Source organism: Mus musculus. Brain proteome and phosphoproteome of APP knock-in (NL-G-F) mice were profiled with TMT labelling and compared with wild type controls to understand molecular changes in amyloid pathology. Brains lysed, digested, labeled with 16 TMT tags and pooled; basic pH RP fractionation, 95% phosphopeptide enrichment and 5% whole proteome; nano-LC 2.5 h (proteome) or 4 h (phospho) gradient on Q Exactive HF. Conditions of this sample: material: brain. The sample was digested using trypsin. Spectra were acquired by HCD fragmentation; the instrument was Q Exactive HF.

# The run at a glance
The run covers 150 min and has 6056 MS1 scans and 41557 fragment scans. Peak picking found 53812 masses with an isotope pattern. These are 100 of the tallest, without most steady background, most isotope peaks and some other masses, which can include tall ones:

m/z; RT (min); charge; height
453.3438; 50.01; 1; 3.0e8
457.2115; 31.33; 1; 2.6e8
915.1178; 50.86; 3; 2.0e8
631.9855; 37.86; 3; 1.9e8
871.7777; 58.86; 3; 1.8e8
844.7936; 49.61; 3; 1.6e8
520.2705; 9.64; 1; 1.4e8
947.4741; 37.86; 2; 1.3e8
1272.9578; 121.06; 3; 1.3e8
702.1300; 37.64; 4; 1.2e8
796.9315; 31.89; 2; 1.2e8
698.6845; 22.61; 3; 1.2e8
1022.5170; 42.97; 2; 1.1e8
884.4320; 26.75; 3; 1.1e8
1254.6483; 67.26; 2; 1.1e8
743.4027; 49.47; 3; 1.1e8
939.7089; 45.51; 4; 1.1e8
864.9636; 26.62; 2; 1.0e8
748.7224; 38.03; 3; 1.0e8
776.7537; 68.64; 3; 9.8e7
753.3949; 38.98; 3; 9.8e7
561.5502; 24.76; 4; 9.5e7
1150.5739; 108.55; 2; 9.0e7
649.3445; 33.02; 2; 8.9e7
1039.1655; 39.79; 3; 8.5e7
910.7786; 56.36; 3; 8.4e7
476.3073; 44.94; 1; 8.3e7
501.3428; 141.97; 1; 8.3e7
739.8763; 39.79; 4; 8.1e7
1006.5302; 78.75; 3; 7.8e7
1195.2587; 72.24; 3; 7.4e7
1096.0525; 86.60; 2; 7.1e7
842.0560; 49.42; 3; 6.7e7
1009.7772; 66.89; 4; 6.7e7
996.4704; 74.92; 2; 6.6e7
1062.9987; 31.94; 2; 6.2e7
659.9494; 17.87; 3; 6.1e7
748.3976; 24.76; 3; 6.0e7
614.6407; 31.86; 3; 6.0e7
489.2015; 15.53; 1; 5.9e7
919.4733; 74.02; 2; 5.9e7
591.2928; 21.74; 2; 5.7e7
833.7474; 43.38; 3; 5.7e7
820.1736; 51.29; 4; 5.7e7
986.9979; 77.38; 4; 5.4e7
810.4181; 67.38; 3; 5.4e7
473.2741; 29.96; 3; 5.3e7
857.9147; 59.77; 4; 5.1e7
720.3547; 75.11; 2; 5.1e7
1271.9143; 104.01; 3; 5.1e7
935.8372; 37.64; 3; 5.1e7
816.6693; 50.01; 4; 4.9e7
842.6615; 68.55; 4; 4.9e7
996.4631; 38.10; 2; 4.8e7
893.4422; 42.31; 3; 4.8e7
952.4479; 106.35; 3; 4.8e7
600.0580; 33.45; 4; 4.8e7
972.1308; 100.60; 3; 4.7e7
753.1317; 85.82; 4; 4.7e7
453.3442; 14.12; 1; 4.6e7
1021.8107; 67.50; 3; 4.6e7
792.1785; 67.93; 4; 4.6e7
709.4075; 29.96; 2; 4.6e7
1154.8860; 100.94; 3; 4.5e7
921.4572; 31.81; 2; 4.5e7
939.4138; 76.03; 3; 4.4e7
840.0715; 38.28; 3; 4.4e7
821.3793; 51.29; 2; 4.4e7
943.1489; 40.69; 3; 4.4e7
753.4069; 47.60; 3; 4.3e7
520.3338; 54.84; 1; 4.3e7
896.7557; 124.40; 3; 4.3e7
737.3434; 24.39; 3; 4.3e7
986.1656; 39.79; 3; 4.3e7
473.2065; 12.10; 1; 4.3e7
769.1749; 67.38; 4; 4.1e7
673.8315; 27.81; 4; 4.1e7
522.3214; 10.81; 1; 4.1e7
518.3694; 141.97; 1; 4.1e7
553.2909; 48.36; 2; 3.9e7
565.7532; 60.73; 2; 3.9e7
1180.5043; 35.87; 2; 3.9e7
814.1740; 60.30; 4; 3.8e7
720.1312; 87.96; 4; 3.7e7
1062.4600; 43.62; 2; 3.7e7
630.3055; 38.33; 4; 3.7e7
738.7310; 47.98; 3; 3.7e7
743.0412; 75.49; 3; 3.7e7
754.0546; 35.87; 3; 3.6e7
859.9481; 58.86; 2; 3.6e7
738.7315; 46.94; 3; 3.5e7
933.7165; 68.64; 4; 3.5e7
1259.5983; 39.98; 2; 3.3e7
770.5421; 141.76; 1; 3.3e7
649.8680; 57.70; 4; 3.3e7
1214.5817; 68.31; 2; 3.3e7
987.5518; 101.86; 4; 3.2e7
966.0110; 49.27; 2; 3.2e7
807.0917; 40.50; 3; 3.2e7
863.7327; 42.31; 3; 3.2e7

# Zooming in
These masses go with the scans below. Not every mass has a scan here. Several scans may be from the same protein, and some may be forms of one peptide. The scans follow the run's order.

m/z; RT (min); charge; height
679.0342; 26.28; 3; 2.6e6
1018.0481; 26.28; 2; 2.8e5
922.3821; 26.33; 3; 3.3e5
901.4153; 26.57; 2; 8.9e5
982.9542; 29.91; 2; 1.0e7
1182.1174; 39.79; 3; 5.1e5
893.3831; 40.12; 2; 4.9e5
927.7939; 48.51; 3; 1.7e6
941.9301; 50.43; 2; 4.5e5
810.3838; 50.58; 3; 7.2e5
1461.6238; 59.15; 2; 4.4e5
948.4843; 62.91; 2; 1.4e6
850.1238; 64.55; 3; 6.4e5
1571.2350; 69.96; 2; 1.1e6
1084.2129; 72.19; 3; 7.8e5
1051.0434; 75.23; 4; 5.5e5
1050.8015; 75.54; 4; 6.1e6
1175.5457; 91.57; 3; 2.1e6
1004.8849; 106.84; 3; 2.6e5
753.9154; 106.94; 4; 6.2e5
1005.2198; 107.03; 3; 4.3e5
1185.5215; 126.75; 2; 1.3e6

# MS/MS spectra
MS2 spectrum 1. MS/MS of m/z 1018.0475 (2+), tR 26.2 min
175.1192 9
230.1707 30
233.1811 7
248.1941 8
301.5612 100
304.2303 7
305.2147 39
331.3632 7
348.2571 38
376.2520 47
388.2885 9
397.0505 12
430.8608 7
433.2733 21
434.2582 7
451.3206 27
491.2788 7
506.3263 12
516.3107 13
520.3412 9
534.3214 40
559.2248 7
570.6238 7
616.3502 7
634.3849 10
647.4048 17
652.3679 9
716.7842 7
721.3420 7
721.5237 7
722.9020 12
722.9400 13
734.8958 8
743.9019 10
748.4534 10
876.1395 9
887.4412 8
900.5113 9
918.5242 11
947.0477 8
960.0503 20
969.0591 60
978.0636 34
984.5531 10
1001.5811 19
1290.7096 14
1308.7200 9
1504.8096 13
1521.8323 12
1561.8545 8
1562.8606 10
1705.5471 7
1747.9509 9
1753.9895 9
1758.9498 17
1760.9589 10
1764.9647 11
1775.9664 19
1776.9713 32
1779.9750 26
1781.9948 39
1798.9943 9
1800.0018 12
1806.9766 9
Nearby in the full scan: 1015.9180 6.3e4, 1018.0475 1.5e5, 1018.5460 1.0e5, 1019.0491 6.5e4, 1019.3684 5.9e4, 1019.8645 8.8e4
Call: [TMTpro]-AGTITSTPNRNS[Phospho]K[TMTpro] - near certain
Fragment assignments: cleaved tag = 305.2147; a1 = 348.2571; b1 = 376.2520; b2 = 433.2733; y1 = 451.3206; a3 = 506.3263; b3-H2O = 516.3107; y2-H3PO4 = 520.3412; b3 = 534.3214; y3-H3PO4 = 634.3849; b4 = 647.4048; b10++ = 652.3679; b12-H3PO4++ = 743.9019; b5 = 748.4534; b7-H2O = 918.5242; precursor-H3PO4++ = 969.0591; y6-H3PO4 = 1001.5811; y9-H3PO4 = 1290.7096; y12-H3PO4 = 1561.8545; y12-H3PO4 13C = 1562.8606

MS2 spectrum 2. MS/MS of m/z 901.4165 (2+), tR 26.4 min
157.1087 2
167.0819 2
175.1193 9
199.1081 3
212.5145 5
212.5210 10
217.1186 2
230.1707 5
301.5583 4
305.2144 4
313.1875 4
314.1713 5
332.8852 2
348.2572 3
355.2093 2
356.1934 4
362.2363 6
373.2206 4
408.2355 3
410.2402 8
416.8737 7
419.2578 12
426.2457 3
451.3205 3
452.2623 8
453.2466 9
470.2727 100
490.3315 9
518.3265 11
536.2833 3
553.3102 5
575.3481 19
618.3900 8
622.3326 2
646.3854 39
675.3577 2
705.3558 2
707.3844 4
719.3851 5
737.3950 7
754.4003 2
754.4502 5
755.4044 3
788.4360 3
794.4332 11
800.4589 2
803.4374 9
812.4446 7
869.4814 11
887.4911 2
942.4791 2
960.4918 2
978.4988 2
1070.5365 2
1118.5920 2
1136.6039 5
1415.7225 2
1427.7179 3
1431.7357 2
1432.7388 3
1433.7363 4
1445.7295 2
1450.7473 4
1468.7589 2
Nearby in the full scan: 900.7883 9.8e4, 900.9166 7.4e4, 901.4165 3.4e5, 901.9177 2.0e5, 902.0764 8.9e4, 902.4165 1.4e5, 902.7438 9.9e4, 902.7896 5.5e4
Call: [TMTpro]-GGVGAPGS[Phospho]PST[Phospho]PPTR - very likely; alternatively [TMTpro]-GGVGAPGSPS[Phospho]T[Phospho]PPTR - long shot
Fragment assignments (top candidate): y1-H2O = 157.1087; y1 = 175.1193; int(PT) = 199.1081; cleaved tag = 305.2144; y3-H2O = 355.2093; y3-NH3 = 356.1934; b1 = 362.2363; y3 = 373.2206; b2 = 419.2578; y4-H2O = 452.2623; y4-NH3 = 453.2466; y4 = 470.2727; a3 = 490.3315; b3 = 518.3265; y5-H3PO4 = 553.3102; b4 = 575.3481; a5 = 618.3900; b5 = 646.3854; y7-H3PO4 = 737.3950; b7 = 800.4589; b8-H3PO4 = 869.4814

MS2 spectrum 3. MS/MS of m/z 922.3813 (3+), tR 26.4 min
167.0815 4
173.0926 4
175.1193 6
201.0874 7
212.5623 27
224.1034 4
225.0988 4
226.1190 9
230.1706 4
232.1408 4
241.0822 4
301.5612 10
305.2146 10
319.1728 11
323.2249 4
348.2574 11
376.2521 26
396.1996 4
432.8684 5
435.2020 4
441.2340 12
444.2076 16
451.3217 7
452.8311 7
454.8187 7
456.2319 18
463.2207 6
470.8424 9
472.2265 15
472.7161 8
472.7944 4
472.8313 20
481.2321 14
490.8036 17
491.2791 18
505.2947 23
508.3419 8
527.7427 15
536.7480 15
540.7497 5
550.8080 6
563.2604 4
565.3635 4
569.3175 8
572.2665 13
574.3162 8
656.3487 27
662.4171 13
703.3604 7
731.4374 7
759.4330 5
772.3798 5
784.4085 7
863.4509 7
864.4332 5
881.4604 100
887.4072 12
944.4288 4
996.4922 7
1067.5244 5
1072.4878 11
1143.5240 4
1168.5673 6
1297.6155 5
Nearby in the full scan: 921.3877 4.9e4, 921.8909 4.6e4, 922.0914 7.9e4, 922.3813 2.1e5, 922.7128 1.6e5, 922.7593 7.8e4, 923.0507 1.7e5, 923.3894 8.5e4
Call: [TMTpro]-AES[Phospho]ES[Phospho]DGQAEETADPQSLHSGR - near certain
Fragment assignments: int(TA) = 173.0926; y1 = 175.1193; int(AE) = 201.0874; int(HS) = 225.0988; int(PQ) = 226.1190; y2 = 232.1408; cleaved tag = 305.2146; y3 = 319.1728; a1 = 348.2574; b1 = 376.2521; y8++ = 441.2340; y4 = 456.2319; b2 = 505.2947; y5 = 569.3175; b3-H3PO4 = 574.3162; y6 = 656.3487; b4-H3PO4 = 703.3604; y7 = 784.4085; y8-H2O = 863.4509; y8-NH3 = 864.4332; y8 = 881.4604; y9 = 996.4922; y10 = 1067.5244; y11 = 1168.5673; y12 = 1297.6155

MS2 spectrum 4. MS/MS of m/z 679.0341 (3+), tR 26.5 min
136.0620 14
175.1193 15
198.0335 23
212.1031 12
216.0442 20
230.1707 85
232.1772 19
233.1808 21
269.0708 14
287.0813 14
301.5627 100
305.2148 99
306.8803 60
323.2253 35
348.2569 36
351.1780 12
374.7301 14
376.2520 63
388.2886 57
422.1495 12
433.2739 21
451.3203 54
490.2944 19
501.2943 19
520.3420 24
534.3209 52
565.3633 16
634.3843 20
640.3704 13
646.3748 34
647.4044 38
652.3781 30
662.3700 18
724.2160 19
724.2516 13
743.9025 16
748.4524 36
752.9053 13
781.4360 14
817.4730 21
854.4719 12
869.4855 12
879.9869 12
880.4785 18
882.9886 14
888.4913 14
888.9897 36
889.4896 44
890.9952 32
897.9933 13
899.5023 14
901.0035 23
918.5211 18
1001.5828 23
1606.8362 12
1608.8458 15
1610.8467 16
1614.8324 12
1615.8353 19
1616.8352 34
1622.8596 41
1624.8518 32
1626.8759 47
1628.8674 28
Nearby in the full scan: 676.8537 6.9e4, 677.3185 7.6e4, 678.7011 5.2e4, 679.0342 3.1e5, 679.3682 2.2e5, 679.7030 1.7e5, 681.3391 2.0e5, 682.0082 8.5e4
Same neutral mass as scan 1, in a different charge state and at about the same time. Recurring here: that scan's b1, b2, b3, b4, b5 and y1.
Call: [TMTpro]-AGTITSTPNRNS[Phospho]K[TMTpro] - near certain
Fragment assignments: cleaved tag = 305.2148; a1 = 348.2569; b1 = 376.2520; b2 = 433.2739; y1 = 451.3203; y6-H3PO4++ = 501.2943; y2-H3PO4 = 520.3420; b3 = 534.3209; y3-H3PO4 = 634.3843; precursor-H3PO4+++ = 646.3748; b4 = 647.4044; b12-H3PO4++ = 743.9025; b5 = 748.4524; y12-H3PO4++ = 781.4360; b6-H2O = 817.4730; b7-H2O = 918.5211; y6-H3PO4 = 1001.5828

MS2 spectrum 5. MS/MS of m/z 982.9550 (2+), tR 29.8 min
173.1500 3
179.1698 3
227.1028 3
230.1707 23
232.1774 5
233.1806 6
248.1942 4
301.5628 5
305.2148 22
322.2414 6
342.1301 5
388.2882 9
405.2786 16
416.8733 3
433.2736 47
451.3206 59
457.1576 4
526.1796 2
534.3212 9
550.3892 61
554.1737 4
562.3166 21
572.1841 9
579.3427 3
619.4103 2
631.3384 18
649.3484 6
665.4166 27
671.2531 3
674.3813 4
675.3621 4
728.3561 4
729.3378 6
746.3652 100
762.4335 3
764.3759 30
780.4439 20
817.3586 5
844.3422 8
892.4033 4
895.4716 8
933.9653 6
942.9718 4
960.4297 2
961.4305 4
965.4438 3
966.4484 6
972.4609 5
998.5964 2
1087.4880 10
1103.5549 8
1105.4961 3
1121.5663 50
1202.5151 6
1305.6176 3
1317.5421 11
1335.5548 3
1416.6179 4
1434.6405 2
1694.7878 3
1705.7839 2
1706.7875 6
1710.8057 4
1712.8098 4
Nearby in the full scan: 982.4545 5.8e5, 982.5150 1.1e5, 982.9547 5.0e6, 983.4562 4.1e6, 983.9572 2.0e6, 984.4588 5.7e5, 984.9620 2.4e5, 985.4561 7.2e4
Call: [TMTpro]-QES[Phospho]DPEDDDVK[TMTpro] - near certain
Fragment assignments: int(PE) = 227.1028; cleaved tag = 305.2148; int(DPE) = 342.1301; a1 = 405.2786; b1 = 433.2736; y1 = 451.3206; int(DPED) = 457.1576; a2 = 534.3212; y2 = 550.3892; b2 = 562.3166; int(PEDDD) = 572.1841; b3-H3PO4 = 631.3384; y3 = 665.4166; int(PEDDDV) = 671.2531; b4-H3PO4 = 746.3652; y4-H2O = 762.4335; y4 = 780.4439; b4 = 844.3422; y5 = 895.4716; precursor-H3PO4++ = 933.9653; b6-H3PO4 = 972.4609; b7-H3PO4 = 1087.4880; y7-H2O = 1103.5549; y7 = 1121.5663; b8-H3PO4 = 1202.5151; y9-H3PO4 = 1305.6176; b9-H3PO4 = 1317.5421; b10-H3PO4 = 1416.6179

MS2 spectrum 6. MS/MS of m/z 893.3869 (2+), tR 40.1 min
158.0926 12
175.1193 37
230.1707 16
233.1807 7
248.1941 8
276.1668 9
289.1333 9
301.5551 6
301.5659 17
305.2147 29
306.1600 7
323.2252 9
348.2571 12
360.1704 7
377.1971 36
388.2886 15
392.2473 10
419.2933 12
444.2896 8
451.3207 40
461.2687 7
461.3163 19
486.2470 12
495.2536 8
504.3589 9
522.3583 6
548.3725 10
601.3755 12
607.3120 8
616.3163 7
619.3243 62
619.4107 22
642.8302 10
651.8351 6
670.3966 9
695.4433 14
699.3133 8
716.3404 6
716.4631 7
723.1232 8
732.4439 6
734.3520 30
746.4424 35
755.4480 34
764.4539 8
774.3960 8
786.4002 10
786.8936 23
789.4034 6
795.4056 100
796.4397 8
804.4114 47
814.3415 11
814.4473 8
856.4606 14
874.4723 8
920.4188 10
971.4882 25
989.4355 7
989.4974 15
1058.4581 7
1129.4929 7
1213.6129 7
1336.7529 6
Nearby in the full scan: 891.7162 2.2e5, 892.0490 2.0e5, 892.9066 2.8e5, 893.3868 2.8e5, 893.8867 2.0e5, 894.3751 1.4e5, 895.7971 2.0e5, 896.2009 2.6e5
Call: [TMTpro]-RAS[Phospho]S[Phospho]ADDIEAMR - near certain
Fragment assignments: y1-NH3 = 158.0926; y1 = 175.1193; y2-NH3 = 289.1333; cleaved tag = 305.2147; y2 = 306.1600; y3-NH3 = 360.1704; y3 = 377.1971; b1 = 461.3163; a2 = 504.3589; b3-H3PO4 = 601.3755; y5 = 619.3243; y6-H2O = 716.3404; y6 = 734.3520; y8 = 920.4188; y9-H3PO4 = 989.4355

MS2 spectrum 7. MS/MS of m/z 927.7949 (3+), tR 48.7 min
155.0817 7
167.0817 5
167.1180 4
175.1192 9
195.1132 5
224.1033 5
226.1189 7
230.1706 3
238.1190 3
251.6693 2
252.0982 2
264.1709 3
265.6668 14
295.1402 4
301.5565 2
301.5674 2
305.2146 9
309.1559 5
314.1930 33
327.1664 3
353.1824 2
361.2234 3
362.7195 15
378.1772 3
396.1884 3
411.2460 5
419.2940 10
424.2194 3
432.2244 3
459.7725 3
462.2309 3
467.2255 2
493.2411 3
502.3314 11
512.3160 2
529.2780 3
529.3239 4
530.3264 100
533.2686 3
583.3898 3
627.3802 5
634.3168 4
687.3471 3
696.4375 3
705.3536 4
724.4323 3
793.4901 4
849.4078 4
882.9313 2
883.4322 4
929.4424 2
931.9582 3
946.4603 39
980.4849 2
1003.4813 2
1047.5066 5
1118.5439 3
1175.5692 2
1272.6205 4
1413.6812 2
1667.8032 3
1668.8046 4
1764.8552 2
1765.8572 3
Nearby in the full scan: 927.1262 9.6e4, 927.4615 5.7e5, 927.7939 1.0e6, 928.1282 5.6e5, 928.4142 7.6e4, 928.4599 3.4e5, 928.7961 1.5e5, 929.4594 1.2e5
Call: [TMTpro]-PQPPPPPPS[Phospho]AASPGATPGSATASAER at M+1 - very likely
Fragment assignments: int(PG) = 155.0817; int(PP-CO) = 167.1180; y1 = 175.1192; int(PP) = 195.1132; int(QP) = 226.1189; cleaved tag = 305.2146; int(AASP) = 327.1664; y7++ = 353.1824; int(PGATP) = 424.2194; y4 = 462.2309; a2 = 502.3314; b2-H2O = 512.3160; b2 = 530.3264; y5 = 533.2686; b3 = 627.3802; y6 = 634.3168; y7-H2O = 687.3471; a4 = 696.4375; y7 = 705.3536; b4 = 724.4323; y9 = 849.4078; y20-H3PO4++ = 882.9313; y20-H3PO4++ 13C = 883.4322; y10-NH3 = 929.4424; y10 = 946.4603; y11 = 1047.5066; y12 = 1118.5439; y13 = 1175.5692; y14 = 1272.6205; y19-H3PO4 = 1667.8032; y19-H3PO4 13C = 1668.8046; y20-H3PO4 = 1764.8552; y20-H3PO4 13C = 1765.8572

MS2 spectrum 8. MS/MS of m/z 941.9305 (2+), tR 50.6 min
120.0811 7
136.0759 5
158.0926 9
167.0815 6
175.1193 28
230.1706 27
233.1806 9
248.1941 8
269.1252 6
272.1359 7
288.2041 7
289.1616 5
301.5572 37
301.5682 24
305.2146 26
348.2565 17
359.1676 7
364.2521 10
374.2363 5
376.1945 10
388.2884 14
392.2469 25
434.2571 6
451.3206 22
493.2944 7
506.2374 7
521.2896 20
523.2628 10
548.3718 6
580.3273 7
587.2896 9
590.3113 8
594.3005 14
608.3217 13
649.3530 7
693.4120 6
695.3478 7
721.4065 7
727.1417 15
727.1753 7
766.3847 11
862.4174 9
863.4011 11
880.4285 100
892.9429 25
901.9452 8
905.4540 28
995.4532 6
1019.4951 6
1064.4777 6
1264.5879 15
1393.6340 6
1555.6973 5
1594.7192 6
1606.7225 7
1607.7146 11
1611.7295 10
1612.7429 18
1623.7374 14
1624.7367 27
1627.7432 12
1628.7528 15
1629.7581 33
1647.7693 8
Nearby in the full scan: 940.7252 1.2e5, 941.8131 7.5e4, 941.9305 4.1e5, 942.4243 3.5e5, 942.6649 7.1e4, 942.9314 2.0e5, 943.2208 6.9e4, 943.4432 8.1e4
Call: [TMTpro]-SESLS[Phospho]DNATAFSNR - near certain
Fragment assignments: Imm-F = 120.0811; y1-NH3 = 158.0926; y1 = 175.1193; y2-NH3 = 272.1359; y2 = 289.1616; cleaved tag = 305.2146; y3-NH3 = 359.1676; a1 = 364.2521; y3 = 376.1945; b1 = 392.2469; a2 = 493.2944; y4-NH3 = 506.2374; b2 = 521.2896; y4 = 523.2628; a3 = 580.3273; b3-H2O = 590.3113; y5 = 594.3005; b3 = 608.3217; a4 = 693.4120; y6 = 695.3478; b4 = 721.4065; y7 = 766.3847; y8-H2O = 862.4174; y8-NH3 = 863.4011; y8 = 880.4285; precursor-H3PO4++ = 892.9429; b6-H3PO4 = 905.4540; y9 = 995.4532; b7-H3PO4 = 1019.4951; y10-H3PO4 = 1064.4777; y12-H3PO4 = 1264.5879; y13-H3PO4 = 1393.6340

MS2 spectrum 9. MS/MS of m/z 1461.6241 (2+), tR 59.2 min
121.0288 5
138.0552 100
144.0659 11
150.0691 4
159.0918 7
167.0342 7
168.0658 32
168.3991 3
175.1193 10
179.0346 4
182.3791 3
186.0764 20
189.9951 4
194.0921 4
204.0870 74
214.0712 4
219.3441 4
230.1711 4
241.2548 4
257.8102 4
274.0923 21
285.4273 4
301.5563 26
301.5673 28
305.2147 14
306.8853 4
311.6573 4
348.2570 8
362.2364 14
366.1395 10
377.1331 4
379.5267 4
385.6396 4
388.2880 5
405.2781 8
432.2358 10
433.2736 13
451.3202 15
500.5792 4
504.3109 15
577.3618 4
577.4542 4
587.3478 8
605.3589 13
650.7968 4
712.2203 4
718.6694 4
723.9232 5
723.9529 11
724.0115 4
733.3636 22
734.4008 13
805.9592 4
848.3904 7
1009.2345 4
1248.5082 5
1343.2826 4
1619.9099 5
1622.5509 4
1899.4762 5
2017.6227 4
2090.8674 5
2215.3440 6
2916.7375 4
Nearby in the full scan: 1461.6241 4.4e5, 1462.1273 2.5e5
Call: [TMTpro]-GAATEPS[Phospho]QEGSTEGEEEDATEAWR at M+1 - long shot; alternatively [TMTpro]-GAATEPSQEGS[Phospho]TEGEEEDATEAWR at M+1 - long shot; alternatively [TMTpro]-GAATEPSQEGST[Phospho]EGEEEDATEAWR at M+1 - long shot
Fragment assignments (top candidate): Imm-W = 159.0918; y1 = 175.1193; cleaved tag = 305.2147; b1 = 362.2364; a2 = 405.2781; y3 = 432.2358; b2 = 433.2736; b3 = 504.3109; a4 = 577.3618; b4-H2O = 587.3478; b4 = 605.3589; y6 = 733.3636; b5 = 734.4008; y7 = 848.3904

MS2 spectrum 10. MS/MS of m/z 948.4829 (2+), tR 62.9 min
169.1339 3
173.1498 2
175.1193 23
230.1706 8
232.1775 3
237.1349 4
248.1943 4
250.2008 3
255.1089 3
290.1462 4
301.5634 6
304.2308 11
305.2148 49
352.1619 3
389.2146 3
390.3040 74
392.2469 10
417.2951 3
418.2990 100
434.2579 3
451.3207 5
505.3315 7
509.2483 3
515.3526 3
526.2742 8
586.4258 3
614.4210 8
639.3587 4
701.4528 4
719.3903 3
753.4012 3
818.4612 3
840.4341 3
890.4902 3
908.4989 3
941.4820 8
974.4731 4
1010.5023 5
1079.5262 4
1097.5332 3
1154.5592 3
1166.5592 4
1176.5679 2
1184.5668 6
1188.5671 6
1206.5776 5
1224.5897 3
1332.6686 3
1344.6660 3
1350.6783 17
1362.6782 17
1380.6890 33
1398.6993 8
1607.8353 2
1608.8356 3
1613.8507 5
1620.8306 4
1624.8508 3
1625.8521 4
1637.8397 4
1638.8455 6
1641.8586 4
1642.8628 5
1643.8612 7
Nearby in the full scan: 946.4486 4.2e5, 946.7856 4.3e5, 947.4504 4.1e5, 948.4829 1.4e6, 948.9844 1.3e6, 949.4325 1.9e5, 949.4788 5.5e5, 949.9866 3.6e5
Call: [TMTpro]-LPVSSS[Phospho]TSNLHVDR - likely; alternatively [TMTpro]-LPVSS[Phospho]STSNLHVDR - long shot
Fragment assignments (top candidate): y1 = 175.1193; int(HV) = 237.1349; y2 = 290.1462; cleaved tag = 305.2148; int(HVD) = 352.1619; y3 = 389.2146; a1 = 390.3040; b1 = 418.2990; y4-NH3 = 509.2483; b2 = 515.3526; y4 = 526.2742; a3 = 586.4258; b3 = 614.4210; y5 = 639.3587; b4 = 701.4528; y6 = 753.4012; y7 = 840.4341; y8 = 941.4820; y9-H3PO4 = 1010.5023; y10-H3PO4 = 1097.5332; y11-H3PO4 = 1184.5668; y13-H3PO4 = 1380.6890

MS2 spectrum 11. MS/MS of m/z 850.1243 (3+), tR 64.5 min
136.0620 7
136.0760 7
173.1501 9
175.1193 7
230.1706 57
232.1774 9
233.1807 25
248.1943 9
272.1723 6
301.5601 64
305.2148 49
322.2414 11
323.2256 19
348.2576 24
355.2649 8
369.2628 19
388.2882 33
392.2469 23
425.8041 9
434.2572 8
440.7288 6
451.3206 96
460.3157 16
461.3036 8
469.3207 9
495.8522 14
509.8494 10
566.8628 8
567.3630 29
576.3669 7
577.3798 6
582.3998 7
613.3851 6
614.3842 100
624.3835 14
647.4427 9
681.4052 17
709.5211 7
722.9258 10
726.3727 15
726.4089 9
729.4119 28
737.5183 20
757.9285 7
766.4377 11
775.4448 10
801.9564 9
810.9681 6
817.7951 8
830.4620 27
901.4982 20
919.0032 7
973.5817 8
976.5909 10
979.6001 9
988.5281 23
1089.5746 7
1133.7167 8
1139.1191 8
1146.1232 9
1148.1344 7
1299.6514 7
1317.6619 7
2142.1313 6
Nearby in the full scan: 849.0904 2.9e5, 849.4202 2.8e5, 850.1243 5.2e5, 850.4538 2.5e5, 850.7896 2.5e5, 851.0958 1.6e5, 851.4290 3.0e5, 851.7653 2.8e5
Call: [TMTpro]-K[TMTpro]LS[Phospho]VDNNTSATDYK[TMTpro] - near certain
Fragment assignments: Imm-Y = 136.0760; cleaved tag = 305.2148; b1++ = 369.2628; b2++ = 425.8041; y1 = 451.3206; b3-H3PO4++ = 460.3157; b4-H3PO4++ = 509.8494; b5-H3PO4++ = 567.3630; y2 = 614.3842; b6-H3PO4++ = 624.3835; b7-H3PO4++ = 681.4052; a1 = 709.5211; y3 = 729.4119; b1 = 737.5183; b9-H3PO4++ = 775.4448; b10-H3PO4++ = 810.9681; y4 = 830.4620; y5 = 901.4982; b12-H3PO4++ = 919.0032; y6 = 988.5281; y7 = 1089.5746; b5-H3PO4 = 1133.7167; y9-H2O = 1299.6514; y9 = 1317.6619

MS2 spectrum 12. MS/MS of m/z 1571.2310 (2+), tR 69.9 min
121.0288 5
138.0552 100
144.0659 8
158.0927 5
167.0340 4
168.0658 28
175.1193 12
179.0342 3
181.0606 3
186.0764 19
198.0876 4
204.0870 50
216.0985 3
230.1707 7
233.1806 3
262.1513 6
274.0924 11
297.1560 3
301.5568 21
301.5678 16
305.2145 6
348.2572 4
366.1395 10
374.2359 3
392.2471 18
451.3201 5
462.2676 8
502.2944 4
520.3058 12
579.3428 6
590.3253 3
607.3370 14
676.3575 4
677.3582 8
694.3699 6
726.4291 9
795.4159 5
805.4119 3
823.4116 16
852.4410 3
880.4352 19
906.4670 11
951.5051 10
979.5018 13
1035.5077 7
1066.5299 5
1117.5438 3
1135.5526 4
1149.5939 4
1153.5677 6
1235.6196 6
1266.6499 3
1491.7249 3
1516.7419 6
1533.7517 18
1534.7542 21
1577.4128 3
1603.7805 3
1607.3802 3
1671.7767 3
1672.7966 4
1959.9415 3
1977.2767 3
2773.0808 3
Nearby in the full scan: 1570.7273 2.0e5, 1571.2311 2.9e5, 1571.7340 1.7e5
Call: [TMTpro]-SQSSEGVSSLSSS[Phospho]PSNSLETQSQSLSR at M+1 - likely; alternatively [TMTpro]-SQSSEGVSSLS[Phospho]SSPSNSLETQSQSLSR at M+1 - long shot; alternatively [TMTpro]-SQSSEGVSSLSS[Phospho]SPSNSLETQSQSLSR at M+1 - long shot
Fragment assignments (top candidate): y1-NH3 = 158.0927; y1 = 175.1193; y2 = 262.1513; cleaved tag = 305.2145; b1 = 392.2471; y4 = 462.2676; b2-H2O = 502.2944; b2 = 520.3058; a3 = 579.3428; y5 = 590.3253; b3 = 607.3370; b4-H2O = 676.3575; y6 = 677.3582; b4 = 694.3699; a5 = 795.4159; y7 = 805.4119; b5 = 823.4116; a6 = 852.4410; b6 = 880.4352; y8 = 906.4670; a7 = 951.5051; b7 = 979.5018; y9 = 1035.5077; b8 = 1066.5299; b9-H2O = 1135.5526; b9 = 1153.5677; y11 = 1235.6196; b10 = 1266.6499; y14 = 1533.7517; y14 13C = 1534.7542

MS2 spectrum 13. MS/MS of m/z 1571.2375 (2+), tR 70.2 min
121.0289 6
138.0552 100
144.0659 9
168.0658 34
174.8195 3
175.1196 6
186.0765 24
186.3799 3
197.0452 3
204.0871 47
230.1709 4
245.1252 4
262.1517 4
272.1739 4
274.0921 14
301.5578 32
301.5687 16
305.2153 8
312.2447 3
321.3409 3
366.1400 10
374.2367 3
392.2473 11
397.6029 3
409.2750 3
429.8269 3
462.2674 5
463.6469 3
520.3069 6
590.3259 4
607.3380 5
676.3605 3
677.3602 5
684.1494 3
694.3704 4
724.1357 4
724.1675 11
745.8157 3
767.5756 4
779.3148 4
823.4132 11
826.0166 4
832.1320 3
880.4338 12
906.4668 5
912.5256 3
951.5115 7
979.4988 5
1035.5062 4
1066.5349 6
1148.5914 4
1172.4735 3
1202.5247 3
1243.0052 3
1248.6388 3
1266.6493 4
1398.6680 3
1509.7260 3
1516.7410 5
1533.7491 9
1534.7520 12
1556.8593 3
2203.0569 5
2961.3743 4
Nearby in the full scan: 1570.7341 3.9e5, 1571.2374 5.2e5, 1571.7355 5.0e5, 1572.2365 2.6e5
Call: [TMTpro]-SQSSEGVSSLSSS[Phospho]PSNSLETQSQSLSR at M+1 - likely; alternatively [TMTpro]-SQSSEGVSSLSS[Phospho]SPSNSLETQSQSLSR at M+1 - long shot; alternatively [TMTpro]-SQSSEGVSSLS[Phospho]SSPSNSLETQSQSLSR at M+1 - long shot
Fragment assignments (top candidate): y1 = 175.1196; y2-NH3 = 245.1252; y2 = 262.1517; cleaved tag = 305.2153; b1 = 392.2473; y4 = 462.2674; b2 = 520.3069; y5 = 590.3259; b3 = 607.3380; b4-H2O = 676.3605; y6 = 677.3602; b4 = 694.3704; b5 = 823.4132; b6 = 880.4338; y8 = 906.4668; a7 = 951.5115; b7 = 979.4988; y9 = 1035.5062; b8 = 1066.5349; y10 = 1148.5914; b10-H2O = 1248.6388; b10 = 1266.6493; b13-H3PO4 = 1509.7260; y14 = 1533.7491; y14 13C = 1534.7520

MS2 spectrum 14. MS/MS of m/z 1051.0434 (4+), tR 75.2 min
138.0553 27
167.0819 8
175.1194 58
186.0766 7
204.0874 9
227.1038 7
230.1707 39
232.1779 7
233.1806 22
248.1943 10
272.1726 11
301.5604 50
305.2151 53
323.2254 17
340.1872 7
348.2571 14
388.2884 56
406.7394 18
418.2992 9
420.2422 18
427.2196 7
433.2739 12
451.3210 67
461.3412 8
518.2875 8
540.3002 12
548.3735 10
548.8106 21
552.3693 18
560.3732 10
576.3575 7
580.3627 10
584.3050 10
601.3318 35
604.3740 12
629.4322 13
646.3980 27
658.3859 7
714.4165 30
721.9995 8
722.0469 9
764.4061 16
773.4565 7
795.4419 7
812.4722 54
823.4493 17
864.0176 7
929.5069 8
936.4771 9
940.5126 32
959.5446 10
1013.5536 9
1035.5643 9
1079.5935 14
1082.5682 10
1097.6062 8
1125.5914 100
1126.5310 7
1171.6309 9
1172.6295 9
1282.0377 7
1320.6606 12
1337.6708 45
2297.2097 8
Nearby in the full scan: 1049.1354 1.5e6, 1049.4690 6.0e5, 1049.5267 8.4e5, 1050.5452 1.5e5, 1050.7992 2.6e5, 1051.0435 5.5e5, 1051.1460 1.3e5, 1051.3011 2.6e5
Call: [TMTpro]-QGRPS[Phospho]PTSPVK[TMTpro]PSS[Phospho]PASK[TMTpro]PDGQPELPLTDR at M+2 - toss-up; alternatively [TMTpro]-QGRPS[Phospho]PTSPVK[TMTpro]PS[Phospho]SPASK[TMTpro]PDGQPELPLTDR at M+2 - long shot; alternatively [TMTpro]-QGRPS[Phospho]PTSPVK[TMTpro]PSSPAS[Phospho]K[TMTpro]PDGQPELPLTDR at M+2 - long shot; alternatively [TMTpro]-QGRPS[Phospho]PTS[Phospho]PVK[TMTpro]PSSPASK[TMTpro]PDGQPELPLTDR at M+2 - long shot
Fragment assignments (top candidate): y1 = 175.1194; cleaved tag = 305.2151; int(PEL) = 340.1872; b5-H3PO4++ = 406.7394; int(PLTD) = 427.2196; b1 = 433.2739; y5-NH3 = 584.3050; y5 = 601.3318; int(PVK[TMTpro]) = 629.4322; b3 = 646.3980; y6 = 714.4165; b5-H3PO4 = 812.4722; y8 = 940.5126; b8-H3PO4 = 1097.6062; y10 = 1125.5914; y12 = 1337.6708

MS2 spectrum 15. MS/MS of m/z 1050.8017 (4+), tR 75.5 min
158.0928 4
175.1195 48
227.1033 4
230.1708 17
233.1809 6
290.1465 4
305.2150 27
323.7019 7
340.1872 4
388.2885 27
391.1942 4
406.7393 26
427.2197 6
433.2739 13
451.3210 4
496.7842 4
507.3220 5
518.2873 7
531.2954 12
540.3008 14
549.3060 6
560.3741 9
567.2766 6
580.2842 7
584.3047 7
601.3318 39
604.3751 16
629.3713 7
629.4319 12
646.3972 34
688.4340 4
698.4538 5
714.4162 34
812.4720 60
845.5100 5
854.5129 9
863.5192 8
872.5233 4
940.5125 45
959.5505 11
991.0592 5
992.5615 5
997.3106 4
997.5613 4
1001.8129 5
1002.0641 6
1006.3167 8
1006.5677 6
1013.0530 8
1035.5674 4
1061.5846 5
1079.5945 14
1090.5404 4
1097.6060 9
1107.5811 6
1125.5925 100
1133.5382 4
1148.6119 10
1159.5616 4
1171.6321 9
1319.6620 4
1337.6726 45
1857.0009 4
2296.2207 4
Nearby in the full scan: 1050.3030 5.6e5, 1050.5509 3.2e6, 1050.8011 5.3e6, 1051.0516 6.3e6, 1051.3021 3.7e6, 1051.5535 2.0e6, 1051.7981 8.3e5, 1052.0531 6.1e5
Call: [TMTpro]-QGRPS[Phospho]PTSPVK[TMTpro]PSS[Phospho]PASK[TMTpro]PDGQPELPLTDR at M+1 - likely; alternatively [TMTpro]-QGRPS[Phospho]PTSPVK[TMTpro]PS[Phospho]SPASK[TMTpro]PDGQPELPLTDR at M+1 - long shot
Fragment assignments (top candidate): y1-NH3 = 158.0928; y1 = 175.1195; int(PE) = 227.1033; y2 = 290.1465; cleaved tag = 305.2150; b3++ = 323.7019; int(PEL) = 340.1872; y3 = 391.1942; b5-H3PO4++ = 406.7393; int(PLTD) = 427.2197; b1 = 433.2739; b8-H3PO4++ = 549.3060; y5-NH3 = 584.3047; y5 = 601.3318; b3-NH3 = 629.3713; int(PVK[TMTpro]) = 629.4319; b3 = 646.3972; int(PASK[TMTpro]) = 688.4340; y6 = 714.4162; b5-H3PO4 = 812.4720; b11-H3PO4++ = 863.5192; y8 = 940.5125; y16++ = 1013.0530; b7-H2O = 1090.5404; b8-H3PO4 = 1097.6060; y10-H2O = 1107.5811; y10 = 1125.5925; y12-H2O = 1319.6620; y12 = 1337.6726; y14 = 1857.0009

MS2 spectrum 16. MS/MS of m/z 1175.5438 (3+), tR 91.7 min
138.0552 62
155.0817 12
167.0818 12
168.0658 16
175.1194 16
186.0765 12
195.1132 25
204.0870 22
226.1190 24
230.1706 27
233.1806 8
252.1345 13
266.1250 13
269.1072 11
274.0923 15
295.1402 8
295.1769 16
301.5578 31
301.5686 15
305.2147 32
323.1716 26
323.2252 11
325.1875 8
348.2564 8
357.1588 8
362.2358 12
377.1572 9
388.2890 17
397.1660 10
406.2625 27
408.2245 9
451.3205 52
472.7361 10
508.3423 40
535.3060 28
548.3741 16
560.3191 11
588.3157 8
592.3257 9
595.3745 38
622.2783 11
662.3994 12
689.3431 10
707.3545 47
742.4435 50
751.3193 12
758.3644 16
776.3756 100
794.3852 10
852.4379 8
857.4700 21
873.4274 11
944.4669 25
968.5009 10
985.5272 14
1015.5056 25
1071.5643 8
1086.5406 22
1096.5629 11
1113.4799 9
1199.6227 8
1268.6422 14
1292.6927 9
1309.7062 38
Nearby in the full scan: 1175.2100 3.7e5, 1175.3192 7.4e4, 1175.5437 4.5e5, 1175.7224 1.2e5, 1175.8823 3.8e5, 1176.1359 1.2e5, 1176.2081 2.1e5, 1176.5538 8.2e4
Call: no reliable match

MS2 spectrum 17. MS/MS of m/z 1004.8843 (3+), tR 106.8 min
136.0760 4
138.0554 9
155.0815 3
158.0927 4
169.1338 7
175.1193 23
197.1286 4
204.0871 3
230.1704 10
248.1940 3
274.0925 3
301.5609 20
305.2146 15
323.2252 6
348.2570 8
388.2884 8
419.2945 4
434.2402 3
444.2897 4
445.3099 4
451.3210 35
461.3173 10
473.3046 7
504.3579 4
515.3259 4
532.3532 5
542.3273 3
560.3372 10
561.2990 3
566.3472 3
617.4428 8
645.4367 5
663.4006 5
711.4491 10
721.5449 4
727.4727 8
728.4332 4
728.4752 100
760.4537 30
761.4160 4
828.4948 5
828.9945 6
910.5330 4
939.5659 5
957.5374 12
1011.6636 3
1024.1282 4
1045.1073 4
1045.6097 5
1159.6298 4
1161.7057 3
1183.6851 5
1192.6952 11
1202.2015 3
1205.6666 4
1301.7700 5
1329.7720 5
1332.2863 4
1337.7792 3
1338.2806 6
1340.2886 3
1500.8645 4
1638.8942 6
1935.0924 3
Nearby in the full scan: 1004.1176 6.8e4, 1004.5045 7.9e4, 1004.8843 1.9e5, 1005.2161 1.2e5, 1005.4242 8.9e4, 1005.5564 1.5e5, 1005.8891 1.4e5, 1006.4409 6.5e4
Call: [TMTpro]-RAIT[Phospho]PPVAS[Phospho]PVGRPLYLPPDK[TMTpro] - very likely
Fragment assignments: Imm-Y = 136.0760; int(PV-CO) = 169.1338; int(PV) = 197.1286; cleaved tag = 305.2146; b3++ = 323.2252; y1 = 451.3210; b1 = 461.3173; a2 = 504.3579; b2-NH3 = 515.3259; b2 = 532.3532; y2 = 566.3472; a3 = 617.4428; b3 = 645.4367; y3 = 663.4006; b4-H3PO4 = 728.4752; y4 = 760.4537; y12++ = 828.4948; y12++ 13C = 828.9945; y17-H3PO4++ = 1045.1073; y17-H3PO4++ 13C = 1045.6097

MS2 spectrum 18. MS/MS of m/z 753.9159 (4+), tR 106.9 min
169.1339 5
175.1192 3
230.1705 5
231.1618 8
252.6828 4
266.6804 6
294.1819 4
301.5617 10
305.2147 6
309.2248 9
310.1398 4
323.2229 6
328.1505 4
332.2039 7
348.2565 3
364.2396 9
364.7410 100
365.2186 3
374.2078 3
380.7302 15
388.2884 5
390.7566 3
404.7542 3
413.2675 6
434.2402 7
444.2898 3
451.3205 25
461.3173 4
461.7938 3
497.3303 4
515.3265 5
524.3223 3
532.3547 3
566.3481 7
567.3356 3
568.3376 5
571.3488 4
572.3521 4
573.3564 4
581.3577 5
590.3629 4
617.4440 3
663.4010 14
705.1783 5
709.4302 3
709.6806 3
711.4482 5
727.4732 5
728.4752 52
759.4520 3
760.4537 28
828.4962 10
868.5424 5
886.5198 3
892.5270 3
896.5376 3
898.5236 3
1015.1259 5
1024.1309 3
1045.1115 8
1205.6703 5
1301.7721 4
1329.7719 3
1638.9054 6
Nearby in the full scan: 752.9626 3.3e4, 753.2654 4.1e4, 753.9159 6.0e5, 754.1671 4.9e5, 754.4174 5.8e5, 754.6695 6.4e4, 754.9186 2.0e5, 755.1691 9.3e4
The same neutral mass as scan 17, in a different charge state and at about the same time. Recurring here: scan 17's b1, b2, b3++, y1, y2, y3, y4 and y12++.
Call: [TMTpro]-RAIT[Phospho]PPVAS[Phospho]PVGRPLYLPPDK[TMTpro] - near certain
Fragment assignments: b1++ = 231.1618; b2++ = 266.6804; int(PPV) = 294.1819; cleaved tag = 305.2147; int(PPD) = 310.1398; b3++ = 323.2229; y3++ = 332.2039; b4-H3PO4++ = 364.7410; int(PPVA) = 365.2186; int(PLY) = 374.2078; y4++ = 380.7302; b5-H3PO4++ = 413.2675; y1 = 451.3205; b1 = 461.3173; b6-H3PO4++ = 461.7938; b2-NH3 = 515.3265; b2 = 532.3547; y2 = 566.3481; a3 = 617.4440; y3 = 663.4010; b4-H3PO4 = 728.4752; y4 = 760.4537; y12++ = 828.4962; y14-H3PO4++ = 898.5236; y17-H3PO4++ = 1045.1115

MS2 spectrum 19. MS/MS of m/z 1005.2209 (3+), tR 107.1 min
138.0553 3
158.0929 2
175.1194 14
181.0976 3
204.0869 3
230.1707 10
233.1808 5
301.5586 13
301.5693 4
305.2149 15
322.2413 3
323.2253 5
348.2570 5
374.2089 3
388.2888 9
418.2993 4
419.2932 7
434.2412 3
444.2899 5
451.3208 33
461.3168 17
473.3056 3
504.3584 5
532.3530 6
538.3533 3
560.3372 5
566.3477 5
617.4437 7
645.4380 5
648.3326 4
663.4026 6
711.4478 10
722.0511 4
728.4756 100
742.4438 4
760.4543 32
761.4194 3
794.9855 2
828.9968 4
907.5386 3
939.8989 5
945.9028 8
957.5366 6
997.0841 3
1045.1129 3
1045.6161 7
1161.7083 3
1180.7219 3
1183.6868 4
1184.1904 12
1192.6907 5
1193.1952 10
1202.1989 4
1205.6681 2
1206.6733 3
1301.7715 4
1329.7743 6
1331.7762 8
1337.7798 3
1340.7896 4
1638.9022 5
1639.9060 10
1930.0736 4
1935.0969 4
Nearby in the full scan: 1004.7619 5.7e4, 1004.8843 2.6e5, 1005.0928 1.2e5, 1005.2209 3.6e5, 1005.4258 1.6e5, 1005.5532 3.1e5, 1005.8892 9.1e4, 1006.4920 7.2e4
Call: [TMTpro]-RAIT[Phospho]PPVASPVGRPLY[Phospho]LPPDK[TMTpro] at M+1 - toss-up; alternatively [TMTpro]-RAIT[Phospho]PPVAS[Phospho]PVGRPLYLPPDK[TMTpro] at M+1 - long shot; alternatively [TMTpro]-RAITPPVAS[Phospho]PVGRPLY[Phospho]LPPDK[TMTpro] at M+1 - long shot
Fragment assignments (top candidate): cleaved tag = 305.2149; b3++ = 323.2253; y1 = 451.3208; b1 = 461.3168; a2 = 504.3584; b2 = 532.3530; y2 = 566.3477; a3 = 617.4437; b3 = 645.4380; y3 = 663.4026; b4-H3PO4 = 728.4756; y4-H2O = 742.4438; y4 = 760.4543; y10-H2O++ = 761.4194; b13-H3PO4++ = 794.9855; y11 = 1638.9022; y11 13C = 1639.9060

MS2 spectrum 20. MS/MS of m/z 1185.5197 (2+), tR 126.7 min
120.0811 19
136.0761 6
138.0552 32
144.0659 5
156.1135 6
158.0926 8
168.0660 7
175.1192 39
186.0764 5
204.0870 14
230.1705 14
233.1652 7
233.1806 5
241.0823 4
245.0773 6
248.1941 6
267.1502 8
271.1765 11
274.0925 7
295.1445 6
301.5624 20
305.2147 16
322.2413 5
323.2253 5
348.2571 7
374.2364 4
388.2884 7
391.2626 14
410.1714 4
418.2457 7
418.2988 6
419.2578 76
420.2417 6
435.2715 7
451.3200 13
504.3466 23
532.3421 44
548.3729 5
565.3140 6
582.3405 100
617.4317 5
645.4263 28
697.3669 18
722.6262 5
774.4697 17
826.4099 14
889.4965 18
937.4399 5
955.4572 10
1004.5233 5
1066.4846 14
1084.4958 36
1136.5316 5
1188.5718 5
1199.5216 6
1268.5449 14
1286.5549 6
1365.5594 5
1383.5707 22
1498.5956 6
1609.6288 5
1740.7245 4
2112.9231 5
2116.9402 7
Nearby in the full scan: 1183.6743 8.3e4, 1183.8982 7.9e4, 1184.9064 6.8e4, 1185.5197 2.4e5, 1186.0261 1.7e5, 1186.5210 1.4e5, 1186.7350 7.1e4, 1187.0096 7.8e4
Call: [TMTpro]-NLLEDDS[Phospho]DEEEDFFLR - near certain
Fragment assignments: Imm-F = 120.0811; y1-NH3 = 158.0926; y1 = 175.1192; int(ED) = 245.0773; int(FF-CO) = 267.1502; y2-NH3 = 271.1765; int(FF) = 295.1445; cleaved tag = 305.2147; a1 = 391.2626; int(DFF) = 410.1714; y3-NH3 = 418.2457; b1 = 419.2578; y3 = 435.2715; a2 = 504.3466; b2 = 532.3421; y4-NH3 = 565.3140; y4 = 582.3405; a3 = 617.4317; b3 = 645.4263; y5 = 697.3669; b4 = 774.4697; y6 = 826.4099; b5 = 889.4965; y7-H2O = 937.4399; y7 = 955.4572; b6 = 1004.5233; y8-H2O = 1066.4846; y8 = 1084.4958; precursor-H3PO4++ = 1136.5316; b8-H3PO4 = 1188.5718; y9 = 1199.5216; b8-H2O = 1268.5449; b8 = 1286.5549; y11-H3PO4 = 1383.5707; y12-H3PO4 = 1498.5956; y14-H3PO4 = 1740.7245

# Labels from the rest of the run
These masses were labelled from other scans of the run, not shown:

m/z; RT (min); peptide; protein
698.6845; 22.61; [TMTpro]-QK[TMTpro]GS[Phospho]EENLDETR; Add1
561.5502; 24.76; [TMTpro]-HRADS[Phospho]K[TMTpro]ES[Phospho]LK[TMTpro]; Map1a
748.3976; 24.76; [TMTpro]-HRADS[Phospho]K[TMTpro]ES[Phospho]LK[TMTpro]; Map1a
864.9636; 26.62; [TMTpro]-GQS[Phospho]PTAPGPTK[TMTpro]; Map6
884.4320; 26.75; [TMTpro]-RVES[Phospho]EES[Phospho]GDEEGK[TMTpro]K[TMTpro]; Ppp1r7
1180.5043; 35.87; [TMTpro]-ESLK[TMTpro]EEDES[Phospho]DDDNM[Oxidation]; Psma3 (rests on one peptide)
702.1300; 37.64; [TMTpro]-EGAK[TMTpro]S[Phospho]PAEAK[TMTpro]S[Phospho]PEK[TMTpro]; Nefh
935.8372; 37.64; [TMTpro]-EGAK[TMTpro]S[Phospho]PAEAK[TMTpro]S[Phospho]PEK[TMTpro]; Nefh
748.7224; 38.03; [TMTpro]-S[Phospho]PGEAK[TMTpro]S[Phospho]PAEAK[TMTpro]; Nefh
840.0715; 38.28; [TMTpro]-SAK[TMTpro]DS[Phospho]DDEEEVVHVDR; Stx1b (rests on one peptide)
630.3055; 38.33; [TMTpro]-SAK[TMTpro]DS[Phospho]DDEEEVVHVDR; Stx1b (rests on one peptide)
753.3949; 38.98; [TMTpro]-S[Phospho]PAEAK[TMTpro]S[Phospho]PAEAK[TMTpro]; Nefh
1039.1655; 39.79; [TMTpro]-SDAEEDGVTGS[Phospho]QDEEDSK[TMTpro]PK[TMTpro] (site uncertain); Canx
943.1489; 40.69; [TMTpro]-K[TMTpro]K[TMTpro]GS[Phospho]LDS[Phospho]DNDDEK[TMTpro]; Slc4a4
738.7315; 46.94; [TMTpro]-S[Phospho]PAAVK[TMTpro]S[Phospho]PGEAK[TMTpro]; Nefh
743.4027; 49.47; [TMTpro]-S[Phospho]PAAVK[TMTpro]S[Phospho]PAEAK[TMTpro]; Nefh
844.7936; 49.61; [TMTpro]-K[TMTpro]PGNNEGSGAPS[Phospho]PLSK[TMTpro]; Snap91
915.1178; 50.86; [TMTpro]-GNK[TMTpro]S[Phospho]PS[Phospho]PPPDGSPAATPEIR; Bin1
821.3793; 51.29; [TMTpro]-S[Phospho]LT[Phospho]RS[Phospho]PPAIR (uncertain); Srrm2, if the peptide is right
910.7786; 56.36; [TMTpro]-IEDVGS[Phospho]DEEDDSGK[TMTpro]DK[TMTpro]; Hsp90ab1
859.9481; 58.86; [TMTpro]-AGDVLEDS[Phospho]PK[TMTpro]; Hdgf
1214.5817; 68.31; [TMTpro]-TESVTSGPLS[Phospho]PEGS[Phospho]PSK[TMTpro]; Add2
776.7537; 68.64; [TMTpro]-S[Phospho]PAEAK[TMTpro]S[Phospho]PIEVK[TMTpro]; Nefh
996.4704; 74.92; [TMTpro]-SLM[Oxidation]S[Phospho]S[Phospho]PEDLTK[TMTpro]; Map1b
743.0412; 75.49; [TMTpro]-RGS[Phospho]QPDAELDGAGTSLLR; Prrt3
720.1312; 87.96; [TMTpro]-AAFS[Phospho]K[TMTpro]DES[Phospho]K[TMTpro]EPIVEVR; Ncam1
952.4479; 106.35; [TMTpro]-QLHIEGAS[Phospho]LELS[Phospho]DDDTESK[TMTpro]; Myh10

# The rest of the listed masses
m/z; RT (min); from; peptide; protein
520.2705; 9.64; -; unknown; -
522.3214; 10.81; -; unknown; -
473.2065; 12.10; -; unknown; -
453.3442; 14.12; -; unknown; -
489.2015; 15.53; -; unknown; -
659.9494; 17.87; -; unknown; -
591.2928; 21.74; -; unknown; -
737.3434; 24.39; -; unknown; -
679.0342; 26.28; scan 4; [TMTpro]-AGTITSTPNRNS[Phospho]K[TMTpro]; Ppm1h
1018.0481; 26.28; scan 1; [TMTpro]-AGTITSTPNRNS[Phospho]K[TMTpro]; Ppm1h
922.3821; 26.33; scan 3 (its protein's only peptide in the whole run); [TMTpro]-AES[Phospho]ES[Phospho]DGQAEETADPQSLHSGR; Eif4g3 (rests on one peptide)
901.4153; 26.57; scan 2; [TMTpro]-GGVGAPGS[Phospho]PST[Phospho]PPTR (site uncertain); Ppm1h
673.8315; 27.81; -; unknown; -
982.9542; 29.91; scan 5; [TMTpro]-QES[Phospho]DPEDDDVK[TMTpro]; Pnn
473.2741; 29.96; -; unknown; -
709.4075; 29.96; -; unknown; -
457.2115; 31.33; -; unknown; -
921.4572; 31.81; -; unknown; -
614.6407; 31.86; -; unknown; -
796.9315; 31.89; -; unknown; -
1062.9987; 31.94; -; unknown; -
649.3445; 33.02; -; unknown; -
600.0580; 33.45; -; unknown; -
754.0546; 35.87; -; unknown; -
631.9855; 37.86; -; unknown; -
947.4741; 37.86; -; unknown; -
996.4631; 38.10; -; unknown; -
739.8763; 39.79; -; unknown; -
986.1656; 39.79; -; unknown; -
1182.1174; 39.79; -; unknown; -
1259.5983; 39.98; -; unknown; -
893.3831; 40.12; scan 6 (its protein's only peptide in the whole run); [TMTpro]-RAS[Phospho]S[Phospho]ADDIEAMR; Kcnh2 (rests on one peptide)
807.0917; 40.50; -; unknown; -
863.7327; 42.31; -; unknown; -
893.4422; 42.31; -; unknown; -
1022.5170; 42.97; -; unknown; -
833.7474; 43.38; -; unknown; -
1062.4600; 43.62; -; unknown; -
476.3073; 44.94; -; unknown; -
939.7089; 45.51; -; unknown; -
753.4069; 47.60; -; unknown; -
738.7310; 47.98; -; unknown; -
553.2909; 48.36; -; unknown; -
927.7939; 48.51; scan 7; [TMTpro]-PQPPPPPPS[Phospho]AASPGATPGSATASAER at M+1; -
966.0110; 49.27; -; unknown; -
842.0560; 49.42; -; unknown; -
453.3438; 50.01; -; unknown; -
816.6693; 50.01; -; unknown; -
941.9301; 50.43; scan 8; [TMTpro]-SESLS[Phospho]DNATAFSNR; Vamp4
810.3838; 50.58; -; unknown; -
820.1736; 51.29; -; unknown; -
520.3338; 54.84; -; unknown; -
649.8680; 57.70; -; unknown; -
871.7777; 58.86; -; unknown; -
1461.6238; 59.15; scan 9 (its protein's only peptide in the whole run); [TMTpro]-GAATEPS[Phospho]QEGSTEGEEEDATEAWR at M+1 (site uncertain); Mon1a (rests on one peptide)
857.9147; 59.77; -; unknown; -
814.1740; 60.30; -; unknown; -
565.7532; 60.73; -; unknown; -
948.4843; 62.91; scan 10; [TMTpro]-LPVSSS[Phospho]TSNLHVDR (site uncertain); Ttc7b
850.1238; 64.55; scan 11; [TMTpro]-K[TMTpro]LS[Phospho]VDNNTSATDYK[TMTpro]; Svil
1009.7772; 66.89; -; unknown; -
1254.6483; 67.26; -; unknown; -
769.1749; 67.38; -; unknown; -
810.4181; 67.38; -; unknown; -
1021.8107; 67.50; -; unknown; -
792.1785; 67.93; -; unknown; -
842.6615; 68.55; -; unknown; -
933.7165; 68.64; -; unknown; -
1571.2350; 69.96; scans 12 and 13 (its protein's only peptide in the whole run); [TMTpro]-SQSSEGVSSLSSS[Phospho]PSNSLETQSQSLSR at M+1 (site uncertain); Ube4b (rests on one peptide)
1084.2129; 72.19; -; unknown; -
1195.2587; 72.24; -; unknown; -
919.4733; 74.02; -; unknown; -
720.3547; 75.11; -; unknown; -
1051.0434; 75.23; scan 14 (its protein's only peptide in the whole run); [TMTpro]-QGRPS[Phospho]PTSPVK[TMTpro]PSS[Phospho]PASK[TMTpro]PDGQPELPLTDR at M+2 (site uncertain); Rapgef1 (rests on one peptide)
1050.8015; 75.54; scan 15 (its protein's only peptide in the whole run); [TMTpro]-QGRPS[Phospho]PTSPVK[TMTpro]PSS[Phospho]PASK[TMTpro]PDGQPELPLTDR at M+1 (site uncertain); Rapgef1 (rests on one peptide)
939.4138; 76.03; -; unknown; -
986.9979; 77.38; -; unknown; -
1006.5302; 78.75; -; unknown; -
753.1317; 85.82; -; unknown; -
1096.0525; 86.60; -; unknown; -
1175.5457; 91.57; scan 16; unknown; -
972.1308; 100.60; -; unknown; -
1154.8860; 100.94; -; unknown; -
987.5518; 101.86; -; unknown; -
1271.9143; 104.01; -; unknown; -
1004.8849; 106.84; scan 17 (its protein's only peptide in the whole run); [TMTpro]-RAIT[Phospho]PPVAS[Phospho]PVGRPLYLPPDK[TMTpro]; Trappc14 (rests on one peptide)
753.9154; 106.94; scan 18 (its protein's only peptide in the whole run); [TMTpro]-RAIT[Phospho]PPVAS[Phospho]PVGRPLYLPPDK[TMTpro]; Trappc14 (rests on one peptide)
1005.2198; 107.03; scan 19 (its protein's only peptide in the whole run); [TMTpro]-RAIT[Phospho]PPVASPVGRPLY[Phospho]LPPDK[TMTpro] at M+1 (site uncertain); Trappc14 (rests on one peptide)
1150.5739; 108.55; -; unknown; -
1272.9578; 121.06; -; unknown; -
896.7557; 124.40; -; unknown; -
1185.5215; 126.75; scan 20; [TMTpro]-NLLEDDS[Phospho]DEEEDFFLR; Vamp4
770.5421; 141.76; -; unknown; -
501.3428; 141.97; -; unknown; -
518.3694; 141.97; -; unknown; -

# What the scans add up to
- Scans 1, 2 and 4: 2 peptides of Protein phosphatase 1H (Ppm1h, Q3UYC0). These scans cover residues 107-119 and 213-227 of its 513 residues.
- Scans 8 and 20: 2 peptides of Vesicle-associated membrane protein 4 (Vamp4, O70480). These scans cover residues 24-39 and 88-101 of its 141 residues.